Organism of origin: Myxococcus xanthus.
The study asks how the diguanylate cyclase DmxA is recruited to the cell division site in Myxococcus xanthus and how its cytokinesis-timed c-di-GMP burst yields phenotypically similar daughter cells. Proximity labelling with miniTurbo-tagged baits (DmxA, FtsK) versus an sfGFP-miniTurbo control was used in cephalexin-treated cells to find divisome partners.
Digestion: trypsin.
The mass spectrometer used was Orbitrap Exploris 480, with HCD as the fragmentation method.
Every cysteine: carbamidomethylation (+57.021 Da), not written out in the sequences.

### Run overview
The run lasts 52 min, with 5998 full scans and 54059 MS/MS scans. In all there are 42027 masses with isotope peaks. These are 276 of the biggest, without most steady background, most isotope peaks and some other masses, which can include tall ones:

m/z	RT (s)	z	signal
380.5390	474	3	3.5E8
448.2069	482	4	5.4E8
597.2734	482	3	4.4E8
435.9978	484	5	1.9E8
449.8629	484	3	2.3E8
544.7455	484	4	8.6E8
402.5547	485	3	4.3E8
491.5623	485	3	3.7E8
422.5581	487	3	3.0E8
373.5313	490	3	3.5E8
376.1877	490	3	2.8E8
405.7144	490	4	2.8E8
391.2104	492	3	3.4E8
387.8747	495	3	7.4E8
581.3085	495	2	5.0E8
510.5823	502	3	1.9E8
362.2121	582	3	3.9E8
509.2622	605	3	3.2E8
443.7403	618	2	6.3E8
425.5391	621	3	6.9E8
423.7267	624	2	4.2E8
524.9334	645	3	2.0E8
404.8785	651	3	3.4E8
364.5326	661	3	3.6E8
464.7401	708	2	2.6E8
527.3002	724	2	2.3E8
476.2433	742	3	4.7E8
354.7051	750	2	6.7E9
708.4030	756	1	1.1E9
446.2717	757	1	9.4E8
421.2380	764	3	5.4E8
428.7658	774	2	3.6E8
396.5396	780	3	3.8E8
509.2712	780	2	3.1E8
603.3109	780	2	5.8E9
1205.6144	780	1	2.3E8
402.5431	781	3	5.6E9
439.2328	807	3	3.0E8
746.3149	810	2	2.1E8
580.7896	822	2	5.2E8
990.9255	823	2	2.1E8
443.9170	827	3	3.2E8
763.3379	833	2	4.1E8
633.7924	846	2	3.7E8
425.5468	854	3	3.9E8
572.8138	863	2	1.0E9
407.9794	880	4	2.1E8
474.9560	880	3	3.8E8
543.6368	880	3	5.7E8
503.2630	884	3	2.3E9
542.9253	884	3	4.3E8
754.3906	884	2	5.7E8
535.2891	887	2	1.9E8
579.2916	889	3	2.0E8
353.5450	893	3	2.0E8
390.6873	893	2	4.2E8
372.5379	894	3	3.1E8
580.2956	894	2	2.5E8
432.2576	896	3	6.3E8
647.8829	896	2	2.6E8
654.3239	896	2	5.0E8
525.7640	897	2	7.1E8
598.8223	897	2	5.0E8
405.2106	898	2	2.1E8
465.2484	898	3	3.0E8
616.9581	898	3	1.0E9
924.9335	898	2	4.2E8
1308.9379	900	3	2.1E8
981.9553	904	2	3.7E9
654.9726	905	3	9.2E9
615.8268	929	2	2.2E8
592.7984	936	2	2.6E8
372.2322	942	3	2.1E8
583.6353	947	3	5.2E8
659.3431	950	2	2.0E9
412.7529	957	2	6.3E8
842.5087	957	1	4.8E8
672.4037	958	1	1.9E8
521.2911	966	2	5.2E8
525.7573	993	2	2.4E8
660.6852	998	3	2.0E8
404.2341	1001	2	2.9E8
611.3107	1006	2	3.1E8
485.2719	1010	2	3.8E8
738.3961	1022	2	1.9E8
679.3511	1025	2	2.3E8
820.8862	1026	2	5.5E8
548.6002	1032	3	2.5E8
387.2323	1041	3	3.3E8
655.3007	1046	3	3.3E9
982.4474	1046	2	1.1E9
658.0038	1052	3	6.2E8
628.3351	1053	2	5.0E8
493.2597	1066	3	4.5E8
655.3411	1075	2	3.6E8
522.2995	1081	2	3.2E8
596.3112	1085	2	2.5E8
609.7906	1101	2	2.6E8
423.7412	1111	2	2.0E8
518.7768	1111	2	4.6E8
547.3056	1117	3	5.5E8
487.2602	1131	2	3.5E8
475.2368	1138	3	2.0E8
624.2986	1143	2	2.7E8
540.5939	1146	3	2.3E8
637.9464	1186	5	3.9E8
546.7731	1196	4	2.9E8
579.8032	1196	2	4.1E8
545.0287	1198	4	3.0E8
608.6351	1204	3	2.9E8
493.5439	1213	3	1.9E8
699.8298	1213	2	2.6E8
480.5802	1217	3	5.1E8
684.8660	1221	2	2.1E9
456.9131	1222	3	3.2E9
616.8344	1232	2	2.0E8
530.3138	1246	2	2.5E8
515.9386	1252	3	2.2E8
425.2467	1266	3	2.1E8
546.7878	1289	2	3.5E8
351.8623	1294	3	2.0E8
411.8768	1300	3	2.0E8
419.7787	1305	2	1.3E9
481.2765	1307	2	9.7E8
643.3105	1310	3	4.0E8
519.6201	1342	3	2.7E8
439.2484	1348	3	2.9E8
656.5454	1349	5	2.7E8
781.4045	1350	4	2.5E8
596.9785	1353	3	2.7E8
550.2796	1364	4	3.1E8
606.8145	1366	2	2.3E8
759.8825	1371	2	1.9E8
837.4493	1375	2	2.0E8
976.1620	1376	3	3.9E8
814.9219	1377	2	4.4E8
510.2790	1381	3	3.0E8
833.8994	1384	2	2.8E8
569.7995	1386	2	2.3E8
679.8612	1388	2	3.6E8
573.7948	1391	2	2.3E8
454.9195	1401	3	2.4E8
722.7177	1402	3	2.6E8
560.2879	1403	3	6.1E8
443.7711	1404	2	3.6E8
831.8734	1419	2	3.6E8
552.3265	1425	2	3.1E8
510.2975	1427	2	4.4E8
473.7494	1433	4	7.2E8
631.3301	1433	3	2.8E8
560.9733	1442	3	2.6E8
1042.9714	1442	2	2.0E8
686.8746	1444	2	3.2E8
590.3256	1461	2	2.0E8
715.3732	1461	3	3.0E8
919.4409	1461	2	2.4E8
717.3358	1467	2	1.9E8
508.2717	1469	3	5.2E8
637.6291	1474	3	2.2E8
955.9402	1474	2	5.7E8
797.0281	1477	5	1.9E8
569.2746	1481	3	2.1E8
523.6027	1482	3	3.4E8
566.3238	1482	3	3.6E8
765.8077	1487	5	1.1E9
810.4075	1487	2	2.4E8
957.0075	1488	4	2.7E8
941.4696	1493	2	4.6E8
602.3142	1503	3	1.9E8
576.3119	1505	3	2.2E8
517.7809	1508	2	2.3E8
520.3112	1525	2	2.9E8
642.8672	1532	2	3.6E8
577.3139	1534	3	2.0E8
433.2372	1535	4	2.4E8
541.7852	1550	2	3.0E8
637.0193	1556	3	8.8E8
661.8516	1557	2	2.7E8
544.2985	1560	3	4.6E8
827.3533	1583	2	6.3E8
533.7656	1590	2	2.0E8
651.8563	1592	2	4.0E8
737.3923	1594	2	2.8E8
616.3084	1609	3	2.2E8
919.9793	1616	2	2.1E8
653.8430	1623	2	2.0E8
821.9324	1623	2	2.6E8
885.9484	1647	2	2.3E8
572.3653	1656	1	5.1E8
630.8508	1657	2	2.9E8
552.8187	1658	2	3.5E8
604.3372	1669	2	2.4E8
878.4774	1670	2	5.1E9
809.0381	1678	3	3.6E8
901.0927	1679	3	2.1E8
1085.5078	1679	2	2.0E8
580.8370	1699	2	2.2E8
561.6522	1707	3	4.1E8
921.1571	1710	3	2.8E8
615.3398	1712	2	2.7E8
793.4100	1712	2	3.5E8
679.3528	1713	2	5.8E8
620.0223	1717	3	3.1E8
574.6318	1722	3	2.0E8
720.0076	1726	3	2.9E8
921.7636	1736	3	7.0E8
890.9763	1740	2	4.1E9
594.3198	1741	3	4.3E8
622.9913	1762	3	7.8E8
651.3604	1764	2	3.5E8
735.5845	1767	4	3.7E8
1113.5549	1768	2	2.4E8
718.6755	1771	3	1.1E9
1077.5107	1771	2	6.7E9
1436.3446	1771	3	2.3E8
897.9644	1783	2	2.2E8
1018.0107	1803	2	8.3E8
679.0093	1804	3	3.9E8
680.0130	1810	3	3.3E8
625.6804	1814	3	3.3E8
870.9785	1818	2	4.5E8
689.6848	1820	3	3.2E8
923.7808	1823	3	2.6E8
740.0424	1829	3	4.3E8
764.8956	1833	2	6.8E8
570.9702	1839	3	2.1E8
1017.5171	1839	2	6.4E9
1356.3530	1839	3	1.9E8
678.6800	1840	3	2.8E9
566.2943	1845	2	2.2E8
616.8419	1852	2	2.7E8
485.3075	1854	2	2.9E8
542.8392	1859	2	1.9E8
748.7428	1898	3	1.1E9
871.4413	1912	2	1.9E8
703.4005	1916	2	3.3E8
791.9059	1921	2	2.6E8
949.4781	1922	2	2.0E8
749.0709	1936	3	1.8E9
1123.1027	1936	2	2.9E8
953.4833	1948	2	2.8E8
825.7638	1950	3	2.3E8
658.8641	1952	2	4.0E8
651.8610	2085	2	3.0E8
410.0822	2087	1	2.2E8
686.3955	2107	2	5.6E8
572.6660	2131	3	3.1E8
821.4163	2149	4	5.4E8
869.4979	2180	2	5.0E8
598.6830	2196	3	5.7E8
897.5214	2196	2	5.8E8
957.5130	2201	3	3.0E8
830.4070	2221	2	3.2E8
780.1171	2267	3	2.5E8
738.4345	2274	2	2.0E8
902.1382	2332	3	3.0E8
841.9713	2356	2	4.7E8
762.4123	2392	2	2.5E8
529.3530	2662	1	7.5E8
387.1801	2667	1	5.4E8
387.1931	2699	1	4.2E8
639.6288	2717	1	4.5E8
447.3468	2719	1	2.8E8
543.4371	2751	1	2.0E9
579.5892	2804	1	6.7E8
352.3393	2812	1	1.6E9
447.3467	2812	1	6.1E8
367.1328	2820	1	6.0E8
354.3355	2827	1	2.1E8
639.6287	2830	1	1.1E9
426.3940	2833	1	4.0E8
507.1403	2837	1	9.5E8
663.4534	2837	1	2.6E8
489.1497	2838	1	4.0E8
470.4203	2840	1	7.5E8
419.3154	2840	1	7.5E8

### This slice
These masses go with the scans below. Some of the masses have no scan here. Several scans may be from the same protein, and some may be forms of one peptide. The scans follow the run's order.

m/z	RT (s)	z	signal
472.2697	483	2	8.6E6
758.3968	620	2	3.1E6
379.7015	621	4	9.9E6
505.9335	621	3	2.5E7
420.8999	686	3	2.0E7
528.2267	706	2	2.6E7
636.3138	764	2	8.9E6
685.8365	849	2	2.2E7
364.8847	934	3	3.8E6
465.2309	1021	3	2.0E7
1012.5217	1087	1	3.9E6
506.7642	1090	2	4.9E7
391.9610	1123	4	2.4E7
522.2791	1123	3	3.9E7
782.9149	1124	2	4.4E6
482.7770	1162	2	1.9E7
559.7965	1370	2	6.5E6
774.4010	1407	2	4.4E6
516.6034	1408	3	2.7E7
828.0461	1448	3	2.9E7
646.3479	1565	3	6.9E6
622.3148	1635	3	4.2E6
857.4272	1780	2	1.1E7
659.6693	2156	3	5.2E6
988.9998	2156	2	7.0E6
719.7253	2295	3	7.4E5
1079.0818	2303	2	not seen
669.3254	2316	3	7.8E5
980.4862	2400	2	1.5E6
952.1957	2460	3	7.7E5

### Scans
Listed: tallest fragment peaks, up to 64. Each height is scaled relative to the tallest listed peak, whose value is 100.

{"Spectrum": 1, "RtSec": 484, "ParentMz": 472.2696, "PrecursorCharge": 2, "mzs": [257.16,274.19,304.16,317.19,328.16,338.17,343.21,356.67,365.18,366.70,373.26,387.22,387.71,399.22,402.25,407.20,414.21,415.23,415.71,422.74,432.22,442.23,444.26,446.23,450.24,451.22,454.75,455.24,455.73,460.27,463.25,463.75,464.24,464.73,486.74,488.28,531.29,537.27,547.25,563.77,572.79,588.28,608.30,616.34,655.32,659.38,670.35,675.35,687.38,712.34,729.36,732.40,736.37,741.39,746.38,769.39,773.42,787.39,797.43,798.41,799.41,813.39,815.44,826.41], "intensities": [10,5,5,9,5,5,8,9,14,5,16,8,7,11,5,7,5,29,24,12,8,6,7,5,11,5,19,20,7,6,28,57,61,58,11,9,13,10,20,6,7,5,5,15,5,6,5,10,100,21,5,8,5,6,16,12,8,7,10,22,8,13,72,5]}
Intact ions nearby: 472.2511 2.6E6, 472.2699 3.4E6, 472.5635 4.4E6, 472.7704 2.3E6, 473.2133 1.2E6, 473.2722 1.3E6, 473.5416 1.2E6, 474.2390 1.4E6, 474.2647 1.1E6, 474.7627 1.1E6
Leading candidate: KQAQDVVR
Certainty: 99%
Source protein: Small ribosomal subunit protein uS2 (rpsB, Q1D1H9)
Fragment assignments: 257.16 -> b2+; 274.19 -> y2+; 328.16 -> internal QAQ; 373.26 -> y3+; 399.22 -> y7-H2O++; 442.23 -> internal QDVV; 463.75 -> precursor-NH3++; 488.28 -> y4+; 616.34 -> y5+; 670.35 -> b6+; 687.38 -> y6+; 797.43 -> y7-H2O+; 798.41 -> y7-NH3+; 815.44 -> y7+

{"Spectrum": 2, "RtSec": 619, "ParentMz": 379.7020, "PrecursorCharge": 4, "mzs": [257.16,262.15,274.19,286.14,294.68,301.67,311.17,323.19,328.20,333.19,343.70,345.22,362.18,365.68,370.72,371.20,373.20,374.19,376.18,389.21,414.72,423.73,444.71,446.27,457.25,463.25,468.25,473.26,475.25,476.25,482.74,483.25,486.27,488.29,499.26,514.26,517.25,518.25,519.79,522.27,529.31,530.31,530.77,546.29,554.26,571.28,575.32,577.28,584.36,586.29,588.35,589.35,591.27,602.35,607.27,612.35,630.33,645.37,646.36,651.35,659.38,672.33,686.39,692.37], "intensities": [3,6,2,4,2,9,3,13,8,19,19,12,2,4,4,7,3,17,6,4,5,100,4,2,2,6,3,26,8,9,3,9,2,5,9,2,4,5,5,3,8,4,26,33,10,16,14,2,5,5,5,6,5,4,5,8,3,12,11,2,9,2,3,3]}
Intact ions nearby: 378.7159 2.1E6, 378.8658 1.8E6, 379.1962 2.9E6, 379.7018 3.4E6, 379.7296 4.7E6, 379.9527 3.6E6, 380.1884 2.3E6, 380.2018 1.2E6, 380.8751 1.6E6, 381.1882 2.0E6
Leading candidate: KQAQDVVREEASR
Certainty: 99%
Source protein: Small ribosomal subunit protein uS2 (rpsB, Q1D1H9)
Fragment assignments: 257.16 -> b2+; 262.15 -> y2+; 286.14 -> b5++; 311.17 -> b3-NH3+; 328.20 -> b3+; 333.19 -> y3+; 365.68 -> y6-NH3++; 374.19 -> y6++; 414.72 -> y7-H2O++; 423.73 -> y7++; 473.26 -> y8++; 514.26 -> internal VREE; 530.77 -> y9++; 554.26 -> b5-NH3+; 571.28 -> b5+; 586.29 -> y10-NH3++; 591.27 -> y5+

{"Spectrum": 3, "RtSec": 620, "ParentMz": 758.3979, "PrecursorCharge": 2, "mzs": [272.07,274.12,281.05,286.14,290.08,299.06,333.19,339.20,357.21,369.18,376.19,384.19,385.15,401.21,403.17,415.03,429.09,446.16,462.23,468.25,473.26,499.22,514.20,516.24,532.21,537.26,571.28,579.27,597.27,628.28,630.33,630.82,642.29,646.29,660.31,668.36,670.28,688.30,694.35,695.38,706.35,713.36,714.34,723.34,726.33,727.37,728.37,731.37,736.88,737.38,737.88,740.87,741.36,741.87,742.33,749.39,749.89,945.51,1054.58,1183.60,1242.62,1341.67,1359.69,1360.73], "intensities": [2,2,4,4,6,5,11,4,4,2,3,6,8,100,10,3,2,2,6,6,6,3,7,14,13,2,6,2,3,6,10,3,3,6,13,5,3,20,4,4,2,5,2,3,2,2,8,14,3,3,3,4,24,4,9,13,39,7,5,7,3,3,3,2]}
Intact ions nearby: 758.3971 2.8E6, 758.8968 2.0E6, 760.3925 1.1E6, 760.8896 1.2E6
Same neutral mass as scan 2, in a different charge state and at about the same time. Recurring here: that scan's b5+, y3+ and y8++.
Leading candidate: KQAQDVVREEASR
Certainty: 95%
Source protein: Small ribosomal subunit protein uS2 (rpsB, Q1D1H9)
Fragment assignments: 333.19 -> y3+; 462.23 -> y4+; 473.26 -> y8++; 571.28 -> b5+; 630.33 -> y11++; 694.35 -> y12++; 749.39 -> precursor-H2O++; 749.89 -> precursor-NH3++; 945.51 -> y8+; 1054.58 -> b9+; 1183.60 -> b10+; 1242.62 -> y11-NH3+; 1341.67 -> b12+

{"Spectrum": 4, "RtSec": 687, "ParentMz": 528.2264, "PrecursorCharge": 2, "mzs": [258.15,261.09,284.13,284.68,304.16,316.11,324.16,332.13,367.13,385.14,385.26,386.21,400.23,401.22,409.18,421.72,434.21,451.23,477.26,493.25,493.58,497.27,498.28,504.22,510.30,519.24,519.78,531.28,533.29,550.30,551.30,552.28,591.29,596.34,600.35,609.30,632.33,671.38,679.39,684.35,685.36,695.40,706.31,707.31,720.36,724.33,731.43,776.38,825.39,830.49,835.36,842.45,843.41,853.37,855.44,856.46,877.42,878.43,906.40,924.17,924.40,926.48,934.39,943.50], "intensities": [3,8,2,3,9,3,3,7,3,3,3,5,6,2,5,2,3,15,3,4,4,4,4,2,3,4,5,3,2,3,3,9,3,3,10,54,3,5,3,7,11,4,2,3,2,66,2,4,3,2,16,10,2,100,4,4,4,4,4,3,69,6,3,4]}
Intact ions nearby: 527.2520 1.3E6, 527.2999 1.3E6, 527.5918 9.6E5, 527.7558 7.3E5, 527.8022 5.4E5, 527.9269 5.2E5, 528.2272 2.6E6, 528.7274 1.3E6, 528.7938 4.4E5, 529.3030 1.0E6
Leading candidate: MAEDGTFER
Certainty: 99%
Source protein: Small ribosomal subunit protein uS2 (rpsB, Q1D1H9)
Fragment assignments: 304.16 -> y2+; 316.11 -> internal AED; 332.13 -> b3+; 434.21 -> y3-NH3+; 451.23 -> y3+; 552.28 -> y4+; 591.29 -> y5-H2O+; 609.30 -> y5+; 706.31 -> y6-H2O+; 724.33 -> y6+; 835.36 -> y7-H2O+; 853.37 -> y7+; 906.40 -> y8-H2O+; 924.40 -> y8+

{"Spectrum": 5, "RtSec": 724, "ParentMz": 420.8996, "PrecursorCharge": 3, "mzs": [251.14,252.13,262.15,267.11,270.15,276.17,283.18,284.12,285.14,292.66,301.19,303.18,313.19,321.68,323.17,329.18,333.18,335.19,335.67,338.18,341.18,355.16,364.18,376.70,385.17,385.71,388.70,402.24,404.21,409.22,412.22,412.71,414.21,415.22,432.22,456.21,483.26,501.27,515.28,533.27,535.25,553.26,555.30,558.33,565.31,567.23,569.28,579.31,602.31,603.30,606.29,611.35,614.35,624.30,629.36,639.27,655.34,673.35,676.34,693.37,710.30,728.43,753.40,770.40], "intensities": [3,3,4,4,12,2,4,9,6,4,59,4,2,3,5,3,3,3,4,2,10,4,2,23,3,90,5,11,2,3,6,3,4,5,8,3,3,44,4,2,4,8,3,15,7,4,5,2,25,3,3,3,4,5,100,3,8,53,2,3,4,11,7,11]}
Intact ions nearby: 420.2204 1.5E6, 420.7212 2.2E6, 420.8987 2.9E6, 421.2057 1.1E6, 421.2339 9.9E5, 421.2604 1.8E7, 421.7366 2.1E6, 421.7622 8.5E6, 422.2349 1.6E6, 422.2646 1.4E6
Leading candidate: KEHIAIHEAGR
Certainty: 90%
Source protein: Small ribosomal subunit protein uS2 (rpsB, Q1D1H9)
Fragment assignments: 285.14 -> y5++; 303.18 -> y3+; 335.19 -> y9+++; 414.21 -> y4-H2O+; 415.22 -> precursor-NH3+++; 432.22 -> y4+; 515.28 -> b9++; 569.28 -> y5+; 753.40 -> y7+
Apparently also in the isolation window: LVAGVTPGK [z=2] - 301.19 -> y3+; 402.24 -> y4+; 558.33 -> y6+; 629.36 -> y7+; 728.43 -> y8+

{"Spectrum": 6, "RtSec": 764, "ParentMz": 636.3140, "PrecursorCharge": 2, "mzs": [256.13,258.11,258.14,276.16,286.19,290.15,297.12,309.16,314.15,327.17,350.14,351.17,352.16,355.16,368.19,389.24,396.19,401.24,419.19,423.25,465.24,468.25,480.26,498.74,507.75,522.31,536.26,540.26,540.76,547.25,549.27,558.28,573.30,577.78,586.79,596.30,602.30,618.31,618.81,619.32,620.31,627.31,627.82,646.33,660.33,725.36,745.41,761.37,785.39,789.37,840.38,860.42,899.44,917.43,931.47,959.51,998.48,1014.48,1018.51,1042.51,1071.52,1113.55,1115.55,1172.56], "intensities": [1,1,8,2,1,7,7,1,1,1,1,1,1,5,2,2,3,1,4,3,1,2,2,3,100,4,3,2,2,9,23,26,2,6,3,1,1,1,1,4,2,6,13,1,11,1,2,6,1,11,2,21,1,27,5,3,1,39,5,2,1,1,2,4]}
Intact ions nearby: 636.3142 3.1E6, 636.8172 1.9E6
Leading candidate: VGTPGAELQEDR
Certainty: 99%
Source protein: NADH dehydrogenase (BHS09_05550, A0AAE6FWM2)
Fragment assignments: 256.13 -> internal GTP; 258.11 -> internal QE; 258.14 -> b3+; 290.15 -> y2+; 327.17 -> internal TPGA; 355.16 -> internal PGAE; 419.19 -> y3+; 465.24 -> b6-H2O+; 468.25 -> internal PGAEL; 498.74 -> y9-H2O++; 507.75 -> y9++; 547.25 -> y4+; 549.27 -> y10-H2O++; 577.78 -> y11-H2O++; 627.31 -> precursor-H2O++; 660.33 -> y5+; 789.37 -> y6+; 917.43 -> y8+; 1014.48 -> y9+; 1172.56 -> y11+

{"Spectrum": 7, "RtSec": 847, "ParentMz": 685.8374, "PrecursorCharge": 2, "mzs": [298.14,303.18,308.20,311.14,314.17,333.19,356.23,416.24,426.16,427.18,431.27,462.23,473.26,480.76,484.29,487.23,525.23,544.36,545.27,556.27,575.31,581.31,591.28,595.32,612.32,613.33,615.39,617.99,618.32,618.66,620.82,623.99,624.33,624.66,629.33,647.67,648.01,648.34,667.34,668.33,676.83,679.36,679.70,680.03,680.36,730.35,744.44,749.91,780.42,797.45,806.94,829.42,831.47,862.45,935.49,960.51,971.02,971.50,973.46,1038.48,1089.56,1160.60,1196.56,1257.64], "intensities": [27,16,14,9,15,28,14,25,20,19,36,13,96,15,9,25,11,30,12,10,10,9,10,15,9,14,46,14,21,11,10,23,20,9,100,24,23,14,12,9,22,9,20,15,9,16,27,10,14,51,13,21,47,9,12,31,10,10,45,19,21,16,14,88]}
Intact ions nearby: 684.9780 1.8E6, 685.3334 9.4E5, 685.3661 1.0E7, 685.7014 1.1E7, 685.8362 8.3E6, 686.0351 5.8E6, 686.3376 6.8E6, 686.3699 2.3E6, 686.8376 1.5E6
Against scan 2, this peptide measures about 145.12 Da lighter. The peaks in common include that scan's y3+, y5+ and y8++. Moved by the same mass: scan 2's b5+ to 426.16 (b4+ here).
Leading candidate: (-17.03)-QAQDVVREEASR
Certainty: 99%
Source protein: Small ribosomal subunit protein uS2 (rpsB, Q1D1H9)
Fragment assignments: 311.14 -> b3+; 333.19 -> y3+; 426.16 -> b4+; 462.23 -> y4+; 473.26 -> y8++; 525.23 -> b5+; 591.28 -> y5+; 676.83 -> precursor-H2O++; 730.35 -> y6-NH3+; 829.42 -> y7-NH3+; 1038.48 -> b9+; 1196.56 -> b11+
Apparently also in the isolation window: LAEQNKIPAEESEAIKQR [z=3] - 303.18 -> y2+; 314.17 -> b3+; 431.27 -> y3+; 544.36 -> y4+; 556.27 -> b5+; 615.39 -> y5+; 744.44 -> y6+; 797.45 -> b7+; 831.47 -> y7+; 960.51 -> y8+; 1089.56 -> y9+; 1257.64 -> y11+

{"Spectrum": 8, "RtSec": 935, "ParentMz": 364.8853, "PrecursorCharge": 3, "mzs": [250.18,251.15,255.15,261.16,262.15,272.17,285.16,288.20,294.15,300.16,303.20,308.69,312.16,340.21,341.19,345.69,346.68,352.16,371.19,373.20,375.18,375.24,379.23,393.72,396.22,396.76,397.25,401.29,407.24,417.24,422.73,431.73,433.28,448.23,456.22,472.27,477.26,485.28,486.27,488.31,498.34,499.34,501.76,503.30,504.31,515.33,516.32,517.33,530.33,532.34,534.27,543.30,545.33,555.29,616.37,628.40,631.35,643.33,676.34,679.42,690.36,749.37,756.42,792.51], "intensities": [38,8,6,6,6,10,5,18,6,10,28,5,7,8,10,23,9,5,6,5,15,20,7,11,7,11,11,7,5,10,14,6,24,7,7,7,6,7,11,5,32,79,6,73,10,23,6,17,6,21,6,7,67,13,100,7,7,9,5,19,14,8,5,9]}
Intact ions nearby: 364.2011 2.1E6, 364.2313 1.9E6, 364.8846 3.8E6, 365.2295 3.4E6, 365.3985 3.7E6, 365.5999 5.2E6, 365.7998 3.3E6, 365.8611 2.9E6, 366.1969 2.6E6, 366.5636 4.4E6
Leading candidate: GGSVLFVGTKK
Certainty: 90%
Source protein: Small ribosomal subunit protein uS2 (rpsB, Q1D1H9)
Fragment assignments: 340.21 -> y6++; 396.22 -> b5-H2O+; 396.76 -> y7++; 433.28 -> y4+; 532.34 -> y5+; 543.30 -> b6-H2O+; 679.42 -> y6+; 792.51 -> y7+
Apparently also in the isolation window: NKPHVNIGTIGHVDHGK [z=5] - 341.19 -> y3+; 456.22 -> y4+; 477.26 -> b4+; 555.29 -> y5+; 749.37 -> y7+

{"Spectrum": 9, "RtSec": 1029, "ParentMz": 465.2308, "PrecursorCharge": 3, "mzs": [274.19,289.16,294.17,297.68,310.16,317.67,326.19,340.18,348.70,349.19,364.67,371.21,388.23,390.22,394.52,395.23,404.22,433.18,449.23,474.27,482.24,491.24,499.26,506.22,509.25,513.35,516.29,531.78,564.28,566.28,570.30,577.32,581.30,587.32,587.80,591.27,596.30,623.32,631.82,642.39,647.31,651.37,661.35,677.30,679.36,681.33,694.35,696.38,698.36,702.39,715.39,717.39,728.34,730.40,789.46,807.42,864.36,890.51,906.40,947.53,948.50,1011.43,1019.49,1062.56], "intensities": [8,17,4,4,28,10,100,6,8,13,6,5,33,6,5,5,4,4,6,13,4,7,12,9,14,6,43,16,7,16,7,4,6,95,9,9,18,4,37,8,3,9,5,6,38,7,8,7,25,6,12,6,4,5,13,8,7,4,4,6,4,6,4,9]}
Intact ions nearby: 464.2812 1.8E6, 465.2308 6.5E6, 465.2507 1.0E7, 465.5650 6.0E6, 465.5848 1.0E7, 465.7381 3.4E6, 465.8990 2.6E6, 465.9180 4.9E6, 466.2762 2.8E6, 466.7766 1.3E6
Against scan 4, this peptide measures about 338.23 Da heavier. Shifted by that mass: that scan's y2+ to 642.39 (y5+ here), y3+ to 789.46 (y6+ here), y4+ to 890.51 (y7+ here), y5+ to 947.53 (y8+ here), y6+ to 1062.56 (y9+ here).
Leading candidate: MAEDGTFERLPK
Certainty: 99%
Source protein: Small ribosomal subunit protein uS2 (rpsB, Q1D1H9)
Fragment assignments: 395.23 -> y6++; 474.27 -> y8++; 513.35 -> y4+; 531.78 -> y9++; 596.30 -> y10++; 631.82 -> y11++; 642.39 -> y5+; 789.46 -> y6+; 890.51 -> y7+; 947.53 -> y8+; 1062.56 -> y9+

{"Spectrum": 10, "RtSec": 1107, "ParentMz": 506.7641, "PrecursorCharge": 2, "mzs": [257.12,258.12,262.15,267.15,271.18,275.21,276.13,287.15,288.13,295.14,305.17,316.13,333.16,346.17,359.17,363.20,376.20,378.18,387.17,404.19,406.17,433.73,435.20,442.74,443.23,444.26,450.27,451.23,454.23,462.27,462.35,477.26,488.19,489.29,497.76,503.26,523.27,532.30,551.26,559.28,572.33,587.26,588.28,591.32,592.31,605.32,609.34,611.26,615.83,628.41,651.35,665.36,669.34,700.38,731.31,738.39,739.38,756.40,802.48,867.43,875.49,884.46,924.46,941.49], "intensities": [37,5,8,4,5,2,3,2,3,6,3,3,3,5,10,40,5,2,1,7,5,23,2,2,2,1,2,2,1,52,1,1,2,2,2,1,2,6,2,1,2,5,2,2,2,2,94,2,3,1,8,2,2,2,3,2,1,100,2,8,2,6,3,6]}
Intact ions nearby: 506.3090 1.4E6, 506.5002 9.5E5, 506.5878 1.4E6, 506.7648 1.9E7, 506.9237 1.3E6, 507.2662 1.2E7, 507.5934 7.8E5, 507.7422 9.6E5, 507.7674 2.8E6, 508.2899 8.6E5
Leading candidate: AGQFFVTSR
Certainty: 99%
Source protein: Small ribosomal subunit protein uS2 (rpsB, Q1D1H9)
Fragment assignments: 257.12 -> b3+; 262.15 -> y2+; 267.15 -> internal FF-CO; 276.13 -> internal QF; 295.14 -> internal FF; 305.17 -> y5++; 333.16 -> internal GQF; 346.17 -> y3-NH3+; 363.20 -> y3+; 376.20 -> a4+; 387.17 -> b4-NH3+; 404.19 -> b4+; 433.73 -> y7-H2O++; 442.74 -> y7++; 443.23 -> y7++ M+1; 444.26 -> y4-H2O+; 462.27 -> y4+; 497.76 -> precursor-H2O++; 523.27 -> a5+; 551.26 -> b5+; 591.32 -> y5-H2O+; 592.31 -> y5-NH3+; 609.34 -> y5+; 738.39 -> y6-H2O+; 739.38 -> y6-NH3+; 756.40 -> y6+; 867.43 -> y7-NH3+; 884.46 -> y7+; 924.46 -> y8-NH3+; 941.49 -> y8+

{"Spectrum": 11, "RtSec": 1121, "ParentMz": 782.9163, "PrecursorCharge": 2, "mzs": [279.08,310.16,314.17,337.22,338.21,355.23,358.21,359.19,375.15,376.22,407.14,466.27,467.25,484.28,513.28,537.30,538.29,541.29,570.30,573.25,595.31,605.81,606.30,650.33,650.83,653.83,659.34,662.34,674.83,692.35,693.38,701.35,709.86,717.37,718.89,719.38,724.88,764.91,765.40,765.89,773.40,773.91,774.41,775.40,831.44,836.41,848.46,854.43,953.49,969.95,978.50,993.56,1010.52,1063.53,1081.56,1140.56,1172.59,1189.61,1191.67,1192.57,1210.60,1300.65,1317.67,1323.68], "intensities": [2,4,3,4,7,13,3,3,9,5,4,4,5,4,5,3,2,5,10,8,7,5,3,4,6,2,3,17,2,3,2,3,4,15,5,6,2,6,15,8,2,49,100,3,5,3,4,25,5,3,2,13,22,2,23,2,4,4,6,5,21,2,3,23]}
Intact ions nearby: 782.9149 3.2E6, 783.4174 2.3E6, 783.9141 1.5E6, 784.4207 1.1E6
Leading candidate: QLLEAGVHFGHQTK
Certainty: 99%
Source protein: Small ribosomal subunit protein uS2 (rpsB, Q1D1H9)
Fragment assignments: 314.17 -> internal LEA; 337.22 -> b3-H2O+; 338.21 -> b3-NH3+; 355.23 -> b3+; 358.21 -> y3-H2O+; 359.19 -> y3-NH3+; 376.22 -> y3+; 466.27 -> b4-H2O+; 467.25 -> b4-NH3+; 484.28 -> b4+; 513.28 -> y4+; 537.30 -> b5-H2O+; 538.29 -> b5-NH3+; 541.29 -> y10++; 570.30 -> y5+; 595.31 -> b11++; 605.81 -> y11++; 650.33 -> b12-H2O++; 650.83 -> b12-NH3++; 653.83 -> y12-NH3++; 659.34 -> b12++; 662.34 -> y12++; 693.38 -> b7-H2O+; 701.35 -> b13-NH3++; 709.86 -> b13++; 717.37 -> y6+; 718.89 -> y13++; 719.38 -> y13++ M+1; 773.91 -> precursor-H2O++; 774.41 -> precursor-NH3++; 831.44 -> b8-NH3+; 836.41 -> y7-H2O+; 848.46 -> b8+; 854.43 -> y7+; 953.49 -> y8+; 978.50 -> b9-NH3+; 1010.52 -> y9+; 1063.53 -> y10-H2O+; 1081.56 -> y10+; 1172.59 -> b11-NH3+; 1189.61 -> b11+; 1192.57 -> y11-H2O+; 1210.60 -> y11+; 1300.65 -> b12-NH3+; 1317.67 -> b12+; 1323.68 -> y12+

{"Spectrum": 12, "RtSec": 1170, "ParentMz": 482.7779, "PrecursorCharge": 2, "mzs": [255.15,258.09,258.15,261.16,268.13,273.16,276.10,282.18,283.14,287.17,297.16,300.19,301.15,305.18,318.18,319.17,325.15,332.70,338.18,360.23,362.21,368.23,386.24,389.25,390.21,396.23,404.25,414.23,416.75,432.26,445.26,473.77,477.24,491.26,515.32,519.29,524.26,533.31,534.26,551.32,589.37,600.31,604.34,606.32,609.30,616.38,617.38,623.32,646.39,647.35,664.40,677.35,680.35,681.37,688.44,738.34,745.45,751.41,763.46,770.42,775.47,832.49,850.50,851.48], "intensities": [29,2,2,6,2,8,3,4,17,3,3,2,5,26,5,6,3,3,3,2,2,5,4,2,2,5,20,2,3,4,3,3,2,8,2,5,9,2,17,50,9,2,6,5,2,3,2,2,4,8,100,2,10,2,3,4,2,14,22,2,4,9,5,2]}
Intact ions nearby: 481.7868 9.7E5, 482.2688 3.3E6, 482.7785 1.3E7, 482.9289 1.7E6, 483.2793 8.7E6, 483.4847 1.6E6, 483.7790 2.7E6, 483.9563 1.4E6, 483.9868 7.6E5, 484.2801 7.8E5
Relative to scan 8, the neutral mass is about 128.09 Da lighter. Shifted by that mass, divided by the ion's charge: that scan's y4+ to 305.18 (y3+ here), y5+ to 404.25 (y4+ here), y6+ to 551.32 (y5+ here), y7+ to 664.40 (y6+ here), y7++ to 332.70 (y6++ here).
Leading candidate: GGSVLFVGTK
Certainty: 99%
Source protein: Small ribosomal subunit protein uS2 (rpsB, Q1D1H9)
Fragment assignments: 258.15 -> internal VGT; 261.16 -> internal LF; 273.16 -> a4+; 282.18 -> internal SVL-H2O; 283.14 -> b4-H2O+; 287.17 -> y3-H2O+; 300.19 -> internal SVL; 301.15 -> b4+; 305.18 -> y3+; 332.70 -> y6++; 360.23 -> internal VLF; 386.24 -> y4-H2O+; 396.23 -> b5-H2O+; 404.25 -> y4+; 414.23 -> b5+; 416.75 -> y8-H2O++; 445.26 -> y9-H2O++; 473.77 -> precursor-H2O++; 533.31 -> y5-H2O+; 551.32 -> y5+; 646.39 -> y6-H2O+; 664.40 -> y6+; 832.49 -> y8-H2O+; 850.50 -> y8+
Apparently also in the isolation window: LTHFTVAASSLSGR [z=3] - 319.17 -> y3+; 432.26 -> y4+; 519.29 -> y5+; 600.31 -> b5+; 606.32 -> y6+; 677.35 -> y7+; 770.42 -> b7+

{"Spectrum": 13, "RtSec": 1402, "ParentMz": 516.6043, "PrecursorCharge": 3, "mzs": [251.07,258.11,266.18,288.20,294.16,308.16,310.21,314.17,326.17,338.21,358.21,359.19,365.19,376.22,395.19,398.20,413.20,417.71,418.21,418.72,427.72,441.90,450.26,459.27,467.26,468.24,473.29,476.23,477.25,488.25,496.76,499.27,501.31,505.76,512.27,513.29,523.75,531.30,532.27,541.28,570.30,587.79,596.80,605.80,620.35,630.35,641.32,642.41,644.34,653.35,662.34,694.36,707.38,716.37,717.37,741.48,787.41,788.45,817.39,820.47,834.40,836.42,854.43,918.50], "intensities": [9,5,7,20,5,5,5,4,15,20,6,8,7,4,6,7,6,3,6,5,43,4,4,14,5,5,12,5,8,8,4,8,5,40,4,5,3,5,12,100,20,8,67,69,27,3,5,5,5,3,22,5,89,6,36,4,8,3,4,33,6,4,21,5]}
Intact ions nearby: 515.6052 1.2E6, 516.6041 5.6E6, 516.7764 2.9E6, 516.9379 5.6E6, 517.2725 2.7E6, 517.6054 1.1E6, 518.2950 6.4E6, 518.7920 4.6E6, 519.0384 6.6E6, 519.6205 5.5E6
Against scan 11, the neutral mass is about 17.03 Da lighter. The peaks in common include that scan's y3+, y5+, y6+, y7+, y10++, y11++ and y12++. Moved by the same mass: that scan's b3+ to 338.21.
Leading candidate: (-17.03)-QLLEAGVHFGHQTK
Certainty: 99%
Source protein: Small ribosomal subunit protein uS2 (rpsB, Q1D1H9)
Fragment assignments: 258.11 -> internal EAG; 294.16 -> internal GVH; 310.21 -> a3+; 338.21 -> b3+; 358.21 -> y3-H2O+; 359.19 -> y6++; 365.19 -> internal AGVH; 376.22 -> y3+; 418.72 -> y7-H2O++; 427.72 -> y7++; 441.90 -> y12+++; 477.25 -> y8++; 496.76 -> y9-H2O++; 505.76 -> y9++; 532.27 -> y10-H2O++; 541.28 -> y10++; 570.30 -> y5+; 596.80 -> y11-H2O++; 605.80 -> y11++; 662.34 -> y12++; 717.37 -> y6+; 836.42 -> y7-H2O+; 854.43 -> y7+
Apparently also in the isolation window: DPLSFNAIR [z=2] - 288.20 -> y2+; 326.17 -> b3+; 413.20 -> b4+; 473.29 -> y4+; 620.35 -> y5+; 707.38 -> y6+; 820.47 -> y7+

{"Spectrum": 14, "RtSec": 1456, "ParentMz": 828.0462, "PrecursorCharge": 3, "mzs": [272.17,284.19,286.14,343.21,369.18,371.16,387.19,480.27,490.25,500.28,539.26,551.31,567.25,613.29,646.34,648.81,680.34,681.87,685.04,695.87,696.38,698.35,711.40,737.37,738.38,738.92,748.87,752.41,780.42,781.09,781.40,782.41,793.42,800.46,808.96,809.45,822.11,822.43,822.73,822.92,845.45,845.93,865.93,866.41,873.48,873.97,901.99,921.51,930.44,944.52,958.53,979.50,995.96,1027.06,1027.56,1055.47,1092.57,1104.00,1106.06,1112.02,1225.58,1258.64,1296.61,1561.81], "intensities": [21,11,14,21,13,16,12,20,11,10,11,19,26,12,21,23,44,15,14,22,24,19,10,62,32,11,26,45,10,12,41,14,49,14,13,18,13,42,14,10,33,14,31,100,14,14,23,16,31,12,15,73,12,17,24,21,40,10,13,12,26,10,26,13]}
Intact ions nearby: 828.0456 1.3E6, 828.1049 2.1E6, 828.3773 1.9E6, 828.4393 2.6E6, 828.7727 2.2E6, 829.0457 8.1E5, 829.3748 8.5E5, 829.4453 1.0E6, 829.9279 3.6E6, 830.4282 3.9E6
Leading candidate: unknown
A peptide near this m/z would explain some peaks: AASEAHLLKPGTDVLLEGEAHAPR [z=3] - 272.17 -> y2+; 343.21 -> y3+; 480.27 -> y4+; 551.31 -> y5+; 567.25 -> b6+; 680.34 -> b7+; 737.37 -> y7+; 793.42 -> b8+; 866.41 -> y8+; 921.51 -> b9+; 979.50 -> y9+; 1092.57 -> y10+

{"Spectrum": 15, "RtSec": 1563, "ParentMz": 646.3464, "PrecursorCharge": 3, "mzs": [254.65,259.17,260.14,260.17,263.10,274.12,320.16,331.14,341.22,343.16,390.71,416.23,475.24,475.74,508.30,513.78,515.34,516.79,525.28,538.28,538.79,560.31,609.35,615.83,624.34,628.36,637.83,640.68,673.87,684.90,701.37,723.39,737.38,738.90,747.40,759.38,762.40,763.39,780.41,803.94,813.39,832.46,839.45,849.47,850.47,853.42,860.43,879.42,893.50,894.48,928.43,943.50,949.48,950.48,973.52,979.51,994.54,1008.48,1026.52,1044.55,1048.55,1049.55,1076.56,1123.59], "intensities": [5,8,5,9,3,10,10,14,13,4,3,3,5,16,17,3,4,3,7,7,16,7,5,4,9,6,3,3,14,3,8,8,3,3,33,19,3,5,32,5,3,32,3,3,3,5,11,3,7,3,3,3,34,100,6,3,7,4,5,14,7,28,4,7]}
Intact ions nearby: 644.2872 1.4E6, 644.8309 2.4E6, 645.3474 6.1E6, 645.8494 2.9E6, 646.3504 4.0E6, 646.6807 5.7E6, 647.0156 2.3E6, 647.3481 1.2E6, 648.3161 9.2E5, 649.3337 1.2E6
Leading candidate: SWGIFVQSPAHPDALRR
Certainty: 90%
Source protein: DUF4123 domain-containing protein (MXAN_4169, Q1D4S9)
Fragment assignments: 274.12 -> b2+; 331.14 -> b3+; 515.34 -> y4+; 516.79 -> y9++; 560.31 -> y10++; 615.83 -> y11-NH3++; 624.34 -> y11++; 640.68 -> precursor-NH3+++; 673.87 -> y12++; 738.90 -> y13-NH3++; 747.40 -> y13++; 803.94 -> y14++; 832.46 -> y15++
Apparently also in the isolation window: TFALTPMGEGLR [z=2] - 320.16 -> b3+; 759.38 -> y7+; 860.43 -> y8+; 973.52 -> y9+; 1044.55 -> y10+

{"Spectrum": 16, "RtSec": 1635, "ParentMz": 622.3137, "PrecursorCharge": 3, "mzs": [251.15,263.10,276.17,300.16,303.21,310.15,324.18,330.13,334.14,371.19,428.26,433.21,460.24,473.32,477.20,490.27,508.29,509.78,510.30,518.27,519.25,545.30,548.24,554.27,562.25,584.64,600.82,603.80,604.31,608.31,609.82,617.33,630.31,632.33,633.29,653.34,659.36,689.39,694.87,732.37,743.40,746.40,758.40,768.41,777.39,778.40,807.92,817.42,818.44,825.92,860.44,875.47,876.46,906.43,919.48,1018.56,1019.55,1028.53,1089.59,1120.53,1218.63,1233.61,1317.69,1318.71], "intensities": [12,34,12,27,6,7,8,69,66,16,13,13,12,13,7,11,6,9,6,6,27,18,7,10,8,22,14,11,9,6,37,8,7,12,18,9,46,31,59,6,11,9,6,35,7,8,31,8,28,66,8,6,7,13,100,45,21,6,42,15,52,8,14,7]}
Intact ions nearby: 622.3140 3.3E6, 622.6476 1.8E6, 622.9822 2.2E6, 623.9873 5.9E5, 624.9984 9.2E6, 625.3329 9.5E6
Leading candidate: DVDFAVEAVTESEGLKR
Certainty: 99%
Source protein: 3-hydroxybutyryl-CoA dehydrogenase (HNV28_00920, A0A4Y6CAJ2)
Fragment assignments: 263.10 -> internal DF; 300.16 -> internal AVE; 303.21 -> y2+; 330.13 -> b3+; 334.14 -> internal DFA; 371.19 -> internal AVEA; 433.21 -> internal VDFA; 460.24 -> y8++; 473.32 -> y4+; 477.20 -> b4+; 509.78 -> y9++; 545.30 -> y10++; 548.24 -> b5+; 600.82 -> y11-H2O++; 609.82 -> y11++; 659.36 -> y12++; 689.39 -> y6+; 694.87 -> y13++; 768.41 -> y14++; 818.44 -> y7+; 825.92 -> y15++; 919.48 -> y8+; 1018.56 -> y9+; 1089.59 -> y10+; 1218.63 -> y11+; 1317.69 -> y12+

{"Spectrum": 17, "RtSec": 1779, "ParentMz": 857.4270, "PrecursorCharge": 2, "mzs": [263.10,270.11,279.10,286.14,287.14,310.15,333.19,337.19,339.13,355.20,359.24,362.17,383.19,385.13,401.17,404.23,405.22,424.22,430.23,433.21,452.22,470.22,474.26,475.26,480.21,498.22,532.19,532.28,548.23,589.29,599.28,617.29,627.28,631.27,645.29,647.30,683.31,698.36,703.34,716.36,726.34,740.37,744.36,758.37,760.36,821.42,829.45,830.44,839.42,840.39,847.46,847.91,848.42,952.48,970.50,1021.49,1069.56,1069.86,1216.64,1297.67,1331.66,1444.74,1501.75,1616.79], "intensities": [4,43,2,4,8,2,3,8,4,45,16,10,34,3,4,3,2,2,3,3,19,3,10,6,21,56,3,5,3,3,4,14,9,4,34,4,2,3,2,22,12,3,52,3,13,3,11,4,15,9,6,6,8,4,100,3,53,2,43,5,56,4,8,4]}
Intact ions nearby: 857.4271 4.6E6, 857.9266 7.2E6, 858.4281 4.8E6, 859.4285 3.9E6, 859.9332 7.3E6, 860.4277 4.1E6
Leading candidate: PDGIDFVIPGNDDAIR
Certainty: 99%
Source protein: Small ribosomal subunit protein uS2 (rpsB, Q1D1H9)
Fragment assignments: 263.10 -> internal DF; 270.11 -> b3+; 286.14 -> internal DGI; 355.20 -> a4+; 359.24 -> y3+; 362.17 -> internal DFV; 383.19 -> b4+; 401.17 -> internal DGID; 433.21 -> internal GIDF; 470.22 -> a5+; 474.26 -> y4+; 475.26 -> internal IDFV; 480.21 -> b5-H2O+; 498.22 -> b5+; 589.29 -> y5+; 617.29 -> a6+; 627.28 -> b6-H2O+; 645.29 -> b6+; 703.34 -> y6+; 716.36 -> a7+; 726.34 -> b7-H2O+; 744.36 -> b7+; 760.36 -> y7+; 839.42 -> b8-H2O+; 840.39 -> y8-NH3+; 848.42 -> precursor-H2O++; 952.48 -> y9-H2O+; 970.50 -> y9+; 1069.56 -> y10+; 1216.64 -> y11+; 1331.66 -> y12+; 1444.74 -> y13+; 1501.75 -> y14+; 1616.79 -> y15+

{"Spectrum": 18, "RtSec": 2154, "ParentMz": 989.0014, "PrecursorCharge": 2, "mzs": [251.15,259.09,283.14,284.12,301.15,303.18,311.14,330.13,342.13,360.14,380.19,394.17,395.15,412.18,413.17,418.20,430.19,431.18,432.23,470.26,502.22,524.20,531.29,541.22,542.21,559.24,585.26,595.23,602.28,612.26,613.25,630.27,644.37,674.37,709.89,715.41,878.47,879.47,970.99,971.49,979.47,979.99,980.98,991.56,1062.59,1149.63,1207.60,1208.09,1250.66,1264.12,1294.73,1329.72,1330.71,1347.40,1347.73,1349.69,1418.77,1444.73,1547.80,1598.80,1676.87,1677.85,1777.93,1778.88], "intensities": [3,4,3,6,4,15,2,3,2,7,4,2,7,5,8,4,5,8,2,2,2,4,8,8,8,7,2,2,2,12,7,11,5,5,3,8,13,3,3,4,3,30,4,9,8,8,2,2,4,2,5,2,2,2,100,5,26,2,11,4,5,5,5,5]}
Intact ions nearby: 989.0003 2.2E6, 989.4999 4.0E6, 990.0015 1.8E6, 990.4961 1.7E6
Leading candidate: QATEEAPTSALYAILDGAR
Certainty: 99%
Source protein: DUF4123 domain-containing protein (MXAN_4169, Q1D4S9)
Fragment assignments: 259.09 -> internal EE; 283.14 -> b3-H2O+; 284.12 -> b3-NH3+; 301.15 -> b3+; 303.18 -> y3+; 330.13 -> internal EEA; 342.13 -> internal TEE-H2O; 360.14 -> internal TEE; 412.18 -> b4-H2O+; 413.17 -> b4-NH3+; 418.20 -> y4+; 430.19 -> b4+; 431.18 -> internal ATEE; 470.26 -> internal PTSAL; 531.29 -> y5+; 541.22 -> b5-H2O+; 542.21 -> b5-NH3+; 559.24 -> b5+; 602.28 -> a6+; 612.26 -> b6-H2O+; 613.25 -> b6-NH3+; 630.27 -> b6+; 644.37 -> y6+; 674.37 -> y13++; 709.89 -> y14++; 715.41 -> y7+; 878.47 -> y8+; 979.99 -> precursor-H2O++; 991.56 -> y9+; 1062.59 -> y10+; 1149.63 -> y11+; 1250.66 -> y12+; 1329.72 -> y13-H2O+; 1330.71 -> y13-NH3+; 1347.73 -> y13+; 1418.77 -> y14+; 1547.80 -> y15+; 1676.87 -> y16+; 1777.93 -> y17+

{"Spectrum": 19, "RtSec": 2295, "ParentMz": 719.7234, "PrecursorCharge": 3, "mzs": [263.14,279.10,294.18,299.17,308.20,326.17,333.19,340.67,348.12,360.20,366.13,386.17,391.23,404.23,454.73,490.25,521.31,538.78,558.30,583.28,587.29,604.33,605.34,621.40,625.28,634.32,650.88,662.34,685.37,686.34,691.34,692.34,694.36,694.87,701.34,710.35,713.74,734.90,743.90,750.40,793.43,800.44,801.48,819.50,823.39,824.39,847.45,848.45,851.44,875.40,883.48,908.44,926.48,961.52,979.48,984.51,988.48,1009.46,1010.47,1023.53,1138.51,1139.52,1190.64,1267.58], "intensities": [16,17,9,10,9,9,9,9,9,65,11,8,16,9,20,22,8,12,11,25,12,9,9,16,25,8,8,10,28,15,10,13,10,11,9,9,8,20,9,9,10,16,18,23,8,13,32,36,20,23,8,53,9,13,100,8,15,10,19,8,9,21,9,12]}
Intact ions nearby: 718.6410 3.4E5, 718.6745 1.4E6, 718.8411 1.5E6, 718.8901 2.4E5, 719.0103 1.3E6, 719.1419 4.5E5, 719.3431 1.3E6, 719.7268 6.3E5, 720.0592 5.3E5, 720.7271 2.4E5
Leading candidate: RPEEAPLDAPPLTVLPTPLM
Certainty: 99%
Source protein: DUF4123 domain-containing protein (MXAN_4169, Q1D4S9)
Fragment assignments: 263.14 -> y2+; 308.20 -> internal PPL; 326.17 -> internal PLD; 340.67 -> b6++; 360.20 -> y3+; 454.73 -> b8++; 490.25 -> b9++; 538.78 -> b10++; 558.30 -> y5+; 583.28 -> b5+; 587.29 -> b11++; 621.40 -> internal PPLTVL; 685.37 -> b13-H2O++; 694.36 -> b13++; 694.87 -> b13++ M+1; 734.90 -> b14-H2O++; 743.90 -> b14++; 793.43 -> b7+; 800.44 -> b15++; 908.44 -> b8+; 979.48 -> b9+

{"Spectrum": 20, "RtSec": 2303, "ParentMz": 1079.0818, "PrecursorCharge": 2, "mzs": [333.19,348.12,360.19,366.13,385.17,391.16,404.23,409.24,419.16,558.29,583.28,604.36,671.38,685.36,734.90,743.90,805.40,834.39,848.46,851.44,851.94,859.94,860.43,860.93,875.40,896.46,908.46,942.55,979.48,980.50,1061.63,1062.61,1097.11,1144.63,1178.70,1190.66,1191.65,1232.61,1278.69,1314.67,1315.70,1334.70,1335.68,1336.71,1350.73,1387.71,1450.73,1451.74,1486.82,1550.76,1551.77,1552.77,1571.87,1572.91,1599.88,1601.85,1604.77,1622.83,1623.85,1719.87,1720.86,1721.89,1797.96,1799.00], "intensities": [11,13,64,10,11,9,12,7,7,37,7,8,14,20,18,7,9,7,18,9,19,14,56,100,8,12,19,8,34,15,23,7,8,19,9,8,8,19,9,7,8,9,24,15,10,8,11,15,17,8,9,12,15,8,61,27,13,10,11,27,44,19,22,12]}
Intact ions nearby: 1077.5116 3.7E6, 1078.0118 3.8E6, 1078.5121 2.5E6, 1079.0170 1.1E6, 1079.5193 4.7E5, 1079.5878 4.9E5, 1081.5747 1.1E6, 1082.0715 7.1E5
Same neutral mass as scan 19, at another charge and at about the same time. The peaks in common include scan 19's b5+, b8+, b9+, b14++, y3+ and y5+.
Leading candidate: RPEEAPLDAPPLTVLPTPLM
Certainty: 90%
Source protein: DUF4123 domain-containing protein (MXAN_4169, Q1D4S9)
Fragment assignments: 360.19 -> y3+; 409.24 -> internal PPLT; 558.29 -> y5+; 583.28 -> b5+; 671.38 -> y6+; 685.36 -> b13-H2O++; 734.90 -> b14-H2O++; 743.90 -> b14++; 908.46 -> b8+; 979.48 -> b9+; 1178.70 -> y11+; 1387.71 -> b13+; 1486.82 -> b14+; 1571.87 -> a15+; 1599.88 -> b15+; 1797.96 -> b17+

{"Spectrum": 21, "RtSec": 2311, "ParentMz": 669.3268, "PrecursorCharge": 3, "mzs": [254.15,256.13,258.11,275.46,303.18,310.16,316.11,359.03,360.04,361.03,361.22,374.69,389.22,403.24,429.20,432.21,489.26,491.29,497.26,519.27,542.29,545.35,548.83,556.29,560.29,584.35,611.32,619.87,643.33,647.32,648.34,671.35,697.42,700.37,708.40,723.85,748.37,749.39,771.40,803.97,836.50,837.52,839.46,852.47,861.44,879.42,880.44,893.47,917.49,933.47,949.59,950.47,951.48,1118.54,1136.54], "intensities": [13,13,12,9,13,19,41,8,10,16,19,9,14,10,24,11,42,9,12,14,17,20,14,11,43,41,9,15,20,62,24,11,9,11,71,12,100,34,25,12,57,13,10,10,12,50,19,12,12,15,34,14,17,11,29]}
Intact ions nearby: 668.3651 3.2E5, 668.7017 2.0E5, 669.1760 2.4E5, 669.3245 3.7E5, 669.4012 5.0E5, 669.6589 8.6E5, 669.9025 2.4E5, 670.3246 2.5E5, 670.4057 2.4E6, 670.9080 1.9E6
Leading candidate: ADELLQTVGEAMTSAWQR
Certainty: 99%
Source protein: Response regulator/chemotaxis protein CheW (MXAN_6032, Q1CZK6)
Fragment assignments: 258.11 -> internal GEA; 303.18 -> y2+; 316.11 -> b3+; 374.69 -> y6++; 429.20 -> b4+; 489.26 -> y3+; 542.29 -> b5+; 560.29 -> y4+; 647.32 -> y5+; 723.85 -> y13-H2O++; 748.37 -> y6+; 879.42 -> y7+

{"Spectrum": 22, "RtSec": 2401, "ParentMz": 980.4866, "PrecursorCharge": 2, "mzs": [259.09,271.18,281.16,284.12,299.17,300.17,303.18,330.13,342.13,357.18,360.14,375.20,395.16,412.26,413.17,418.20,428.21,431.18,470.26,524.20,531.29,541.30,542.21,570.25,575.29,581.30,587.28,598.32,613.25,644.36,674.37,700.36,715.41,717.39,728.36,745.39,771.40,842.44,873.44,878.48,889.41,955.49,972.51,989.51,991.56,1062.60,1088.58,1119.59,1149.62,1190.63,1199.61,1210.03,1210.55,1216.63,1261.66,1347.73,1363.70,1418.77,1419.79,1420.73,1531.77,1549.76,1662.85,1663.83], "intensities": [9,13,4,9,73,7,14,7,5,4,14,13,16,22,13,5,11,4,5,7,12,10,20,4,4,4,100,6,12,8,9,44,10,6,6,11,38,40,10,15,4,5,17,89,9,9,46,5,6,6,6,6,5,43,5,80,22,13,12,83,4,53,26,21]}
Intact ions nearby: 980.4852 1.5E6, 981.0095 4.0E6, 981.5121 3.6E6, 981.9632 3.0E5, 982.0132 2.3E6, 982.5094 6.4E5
Relative to scan 18, this peptide measures about 17.03 Da lighter. Shared peaks include scan 18's y7+, y8+, y9+, y10+, y11+, y13+, y13++ and y14+. Moved by the same mass: that scan's b3+ to 284.12, b4+ to 413.17, b5+ to 542.21, b6+ to 613.25.
Leading candidate: (-17.03)-QATEEAPTSALYAILDGAR
Certainty: 99%
Source protein: DUF4123 domain-containing protein (MXAN_4169, Q1D4S9)
Fragment assignments: 284.12 -> b3+; 303.18 -> y3+; 330.13 -> internal EEA; 342.13 -> internal TEE-H2O; 357.18 -> internal APTS; 360.14 -> internal TEE; 395.16 -> b4-H2O+; 413.17 -> b4+; 418.20 -> y4+; 431.18 -> internal ATEE; 470.26 -> internal PTSAL; 524.20 -> b5-H2O+; 531.29 -> y5+; 542.21 -> b5+; 613.25 -> b6+; 674.37 -> y13++; 715.41 -> y7+; 878.48 -> y8+; 991.56 -> y9+; 1062.60 -> y10+; 1149.62 -> y11+; 1347.73 -> y13+; 1418.77 -> y14+
Apparently also in the isolation window: NALLEGFQVFAALPDEAR [z=2] - 299.17 -> b3+; 375.20 -> y3+; 412.26 -> b4+; 541.30 -> b5+; 587.28 -> y5+; 598.32 -> b6+; 700.36 -> y6+; 745.39 -> b7+; 771.40 -> y7+; 842.44 -> y8+; 972.51 -> b9+; 989.51 -> y9+; 1088.58 -> y10+; 1216.63 -> y11+; 1261.66 -> b12+; 1363.70 -> y12+; 1420.73 -> y13+; 1549.76 -> y14+; 1662.85 -> y15+

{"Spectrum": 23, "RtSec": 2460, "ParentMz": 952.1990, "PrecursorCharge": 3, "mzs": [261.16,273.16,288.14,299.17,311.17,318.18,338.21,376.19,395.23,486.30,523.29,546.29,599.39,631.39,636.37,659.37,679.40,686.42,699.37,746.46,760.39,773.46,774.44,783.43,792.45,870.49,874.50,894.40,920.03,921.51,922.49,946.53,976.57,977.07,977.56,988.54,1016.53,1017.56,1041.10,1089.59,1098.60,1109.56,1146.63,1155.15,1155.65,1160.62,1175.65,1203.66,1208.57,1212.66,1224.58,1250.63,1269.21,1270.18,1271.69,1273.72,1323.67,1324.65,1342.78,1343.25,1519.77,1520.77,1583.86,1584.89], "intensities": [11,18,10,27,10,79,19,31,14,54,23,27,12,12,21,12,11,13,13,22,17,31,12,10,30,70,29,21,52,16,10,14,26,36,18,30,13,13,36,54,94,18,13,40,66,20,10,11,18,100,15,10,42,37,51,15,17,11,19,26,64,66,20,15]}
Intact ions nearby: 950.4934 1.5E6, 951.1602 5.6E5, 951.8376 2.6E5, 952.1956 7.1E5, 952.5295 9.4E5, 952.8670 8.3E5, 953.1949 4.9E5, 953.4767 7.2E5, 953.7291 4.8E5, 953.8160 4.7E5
Leading candidate: GIFLDLDEIVRPGGVLATNTSSIPITR
Certainty: 90%
Source protein: 3-hydroxybutyryl-CoA dehydrogenase (HNV28_00920, A0A4Y6CAJ2)
Fragment assignments: 261.16 -> internal IF; 311.17 -> internal PGGV; 318.18 -> b3+; 376.19 -> internal FLD; 486.30 -> y4+; 546.29 -> b5+; 599.39 -> y5+; 659.37 -> b6+; 686.42 -> y6+; 773.46 -> y7+; 783.43 -> y16-H2O++; 792.45 -> y16++; 870.49 -> y17++; 874.50 -> y8+; 920.03 -> y18++; 946.53 -> precursor-NH3+++; 976.57 -> y19++; 977.07 -> y19++ M+1; 988.54 -> y9+; 1016.53 -> b9+; 1041.10 -> y20++; 1089.59 -> y10+; 1098.60 -> y21++; 1146.63 -> y22-NH3++; 1155.15 -> y22++; 1155.65 -> y22++ M+1; 1160.62 -> y11+; 1203.66 -> y23-H2O++; 1212.66 -> y23++; 1269.21 -> y24++; 1271.69 -> b11+; 1273.72 -> y12+; 1583.86 -> y16+

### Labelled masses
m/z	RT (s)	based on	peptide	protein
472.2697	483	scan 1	KQAQDVVR	rpsB
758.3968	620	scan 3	KQAQDVVREEASR	rpsB
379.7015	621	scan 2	KQAQDVVREEASR	rpsB
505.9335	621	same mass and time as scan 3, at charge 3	KQAQDVVREEASR	rpsB
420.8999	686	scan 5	KEHIAIHEAGR	rpsB
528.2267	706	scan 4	MAEDGTFER	rpsB
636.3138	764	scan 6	VGTPGAELQEDR	NADH dehydrogenase (A0AAE6FWM2)
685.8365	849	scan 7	(-17.03)-QAQDVVREEASR	rpsB
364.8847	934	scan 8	GGSVLFVGTKK	rpsB
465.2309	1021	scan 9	MAEDGTFERLPK	rpsB
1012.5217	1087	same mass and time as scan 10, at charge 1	AGQFFVTSR	rpsB
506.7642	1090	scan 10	AGQFFVTSR	rpsB
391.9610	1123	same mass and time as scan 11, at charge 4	QLLEAGVHFGHQTK	rpsB
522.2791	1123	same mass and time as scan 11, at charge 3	QLLEAGVHFGHQTK	rpsB
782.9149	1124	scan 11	QLLEAGVHFGHQTK	rpsB
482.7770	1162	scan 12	GGSVLFVGTK	rpsB
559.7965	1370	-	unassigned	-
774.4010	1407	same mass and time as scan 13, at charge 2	(-17.03)-QLLEAGVHFGHQTK	rpsB
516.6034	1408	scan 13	(-17.03)-QLLEAGVHFGHQTK	rpsB
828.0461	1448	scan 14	unassigned	-
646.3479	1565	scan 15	SWGIFVQSPAHPDALRR	DUF4123 domain-containing protein (Q1D4S9)
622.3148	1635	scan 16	DVDFAVEAVTESEGLKR	3-hydroxybutyryl-CoA dehydrogenase (A0A4Y6CAJ2)
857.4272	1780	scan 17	PDGIDFVIPGNDDAIR	rpsB
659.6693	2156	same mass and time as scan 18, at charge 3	QATEEAPTSALYAILDGAR	DUF4123 domain-containing protein (Q1D4S9)
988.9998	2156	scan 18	QATEEAPTSALYAILDGAR	DUF4123 domain-containing protein (Q1D4S9)
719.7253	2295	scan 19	RPEEAPLDAPPLTVLPTPLM	DUF4123 domain-containing protein (Q1D4S9)
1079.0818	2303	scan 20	RPEEAPLDAPPLTVLPTPLM	DUF4123 domain-containing protein (Q1D4S9)
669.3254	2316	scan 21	ADELLQTVGEAMTSAWQR	Response regulator/chemotaxis protein CheW (Q1CZK6)
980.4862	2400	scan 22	(-17.03)-QATEEAPTSALYAILDGAR	DUF4123 domain-containing protein (Q1D4S9)
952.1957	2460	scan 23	GIFLDLDEIVRPGGVLATNTSSIPITR	3-hydroxybutyryl-CoA dehydrogenase (A0A4Y6CAJ2)

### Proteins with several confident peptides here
- Scans 1, 2, 3, 4, 5, 7, 8, 9, 10, 11, 12, 13 and 17: 11 peptides of Small ribosomal subunit protein uS2 (rpsB, Q1D1H9). These scans cover residues 11-24, 67-98, 123-134, 171-181 and 196-211 of its 312 residues.
- Scans 15, 18, 19, 20 and 22: 3 peptides of DUF4123 domain-containing protein (MXAN_4169, Q1D4S9). These scans cover residues 3-21, 76-92 and 156-175 of its 175 residues.
- Scans 16 and 23: 2 peptides of 3-hydroxybutyryl-CoA dehydrogenase (HNV28_00920, A0A4Y6CAJ2). These scans cover residues 82-125 of its 282 residues.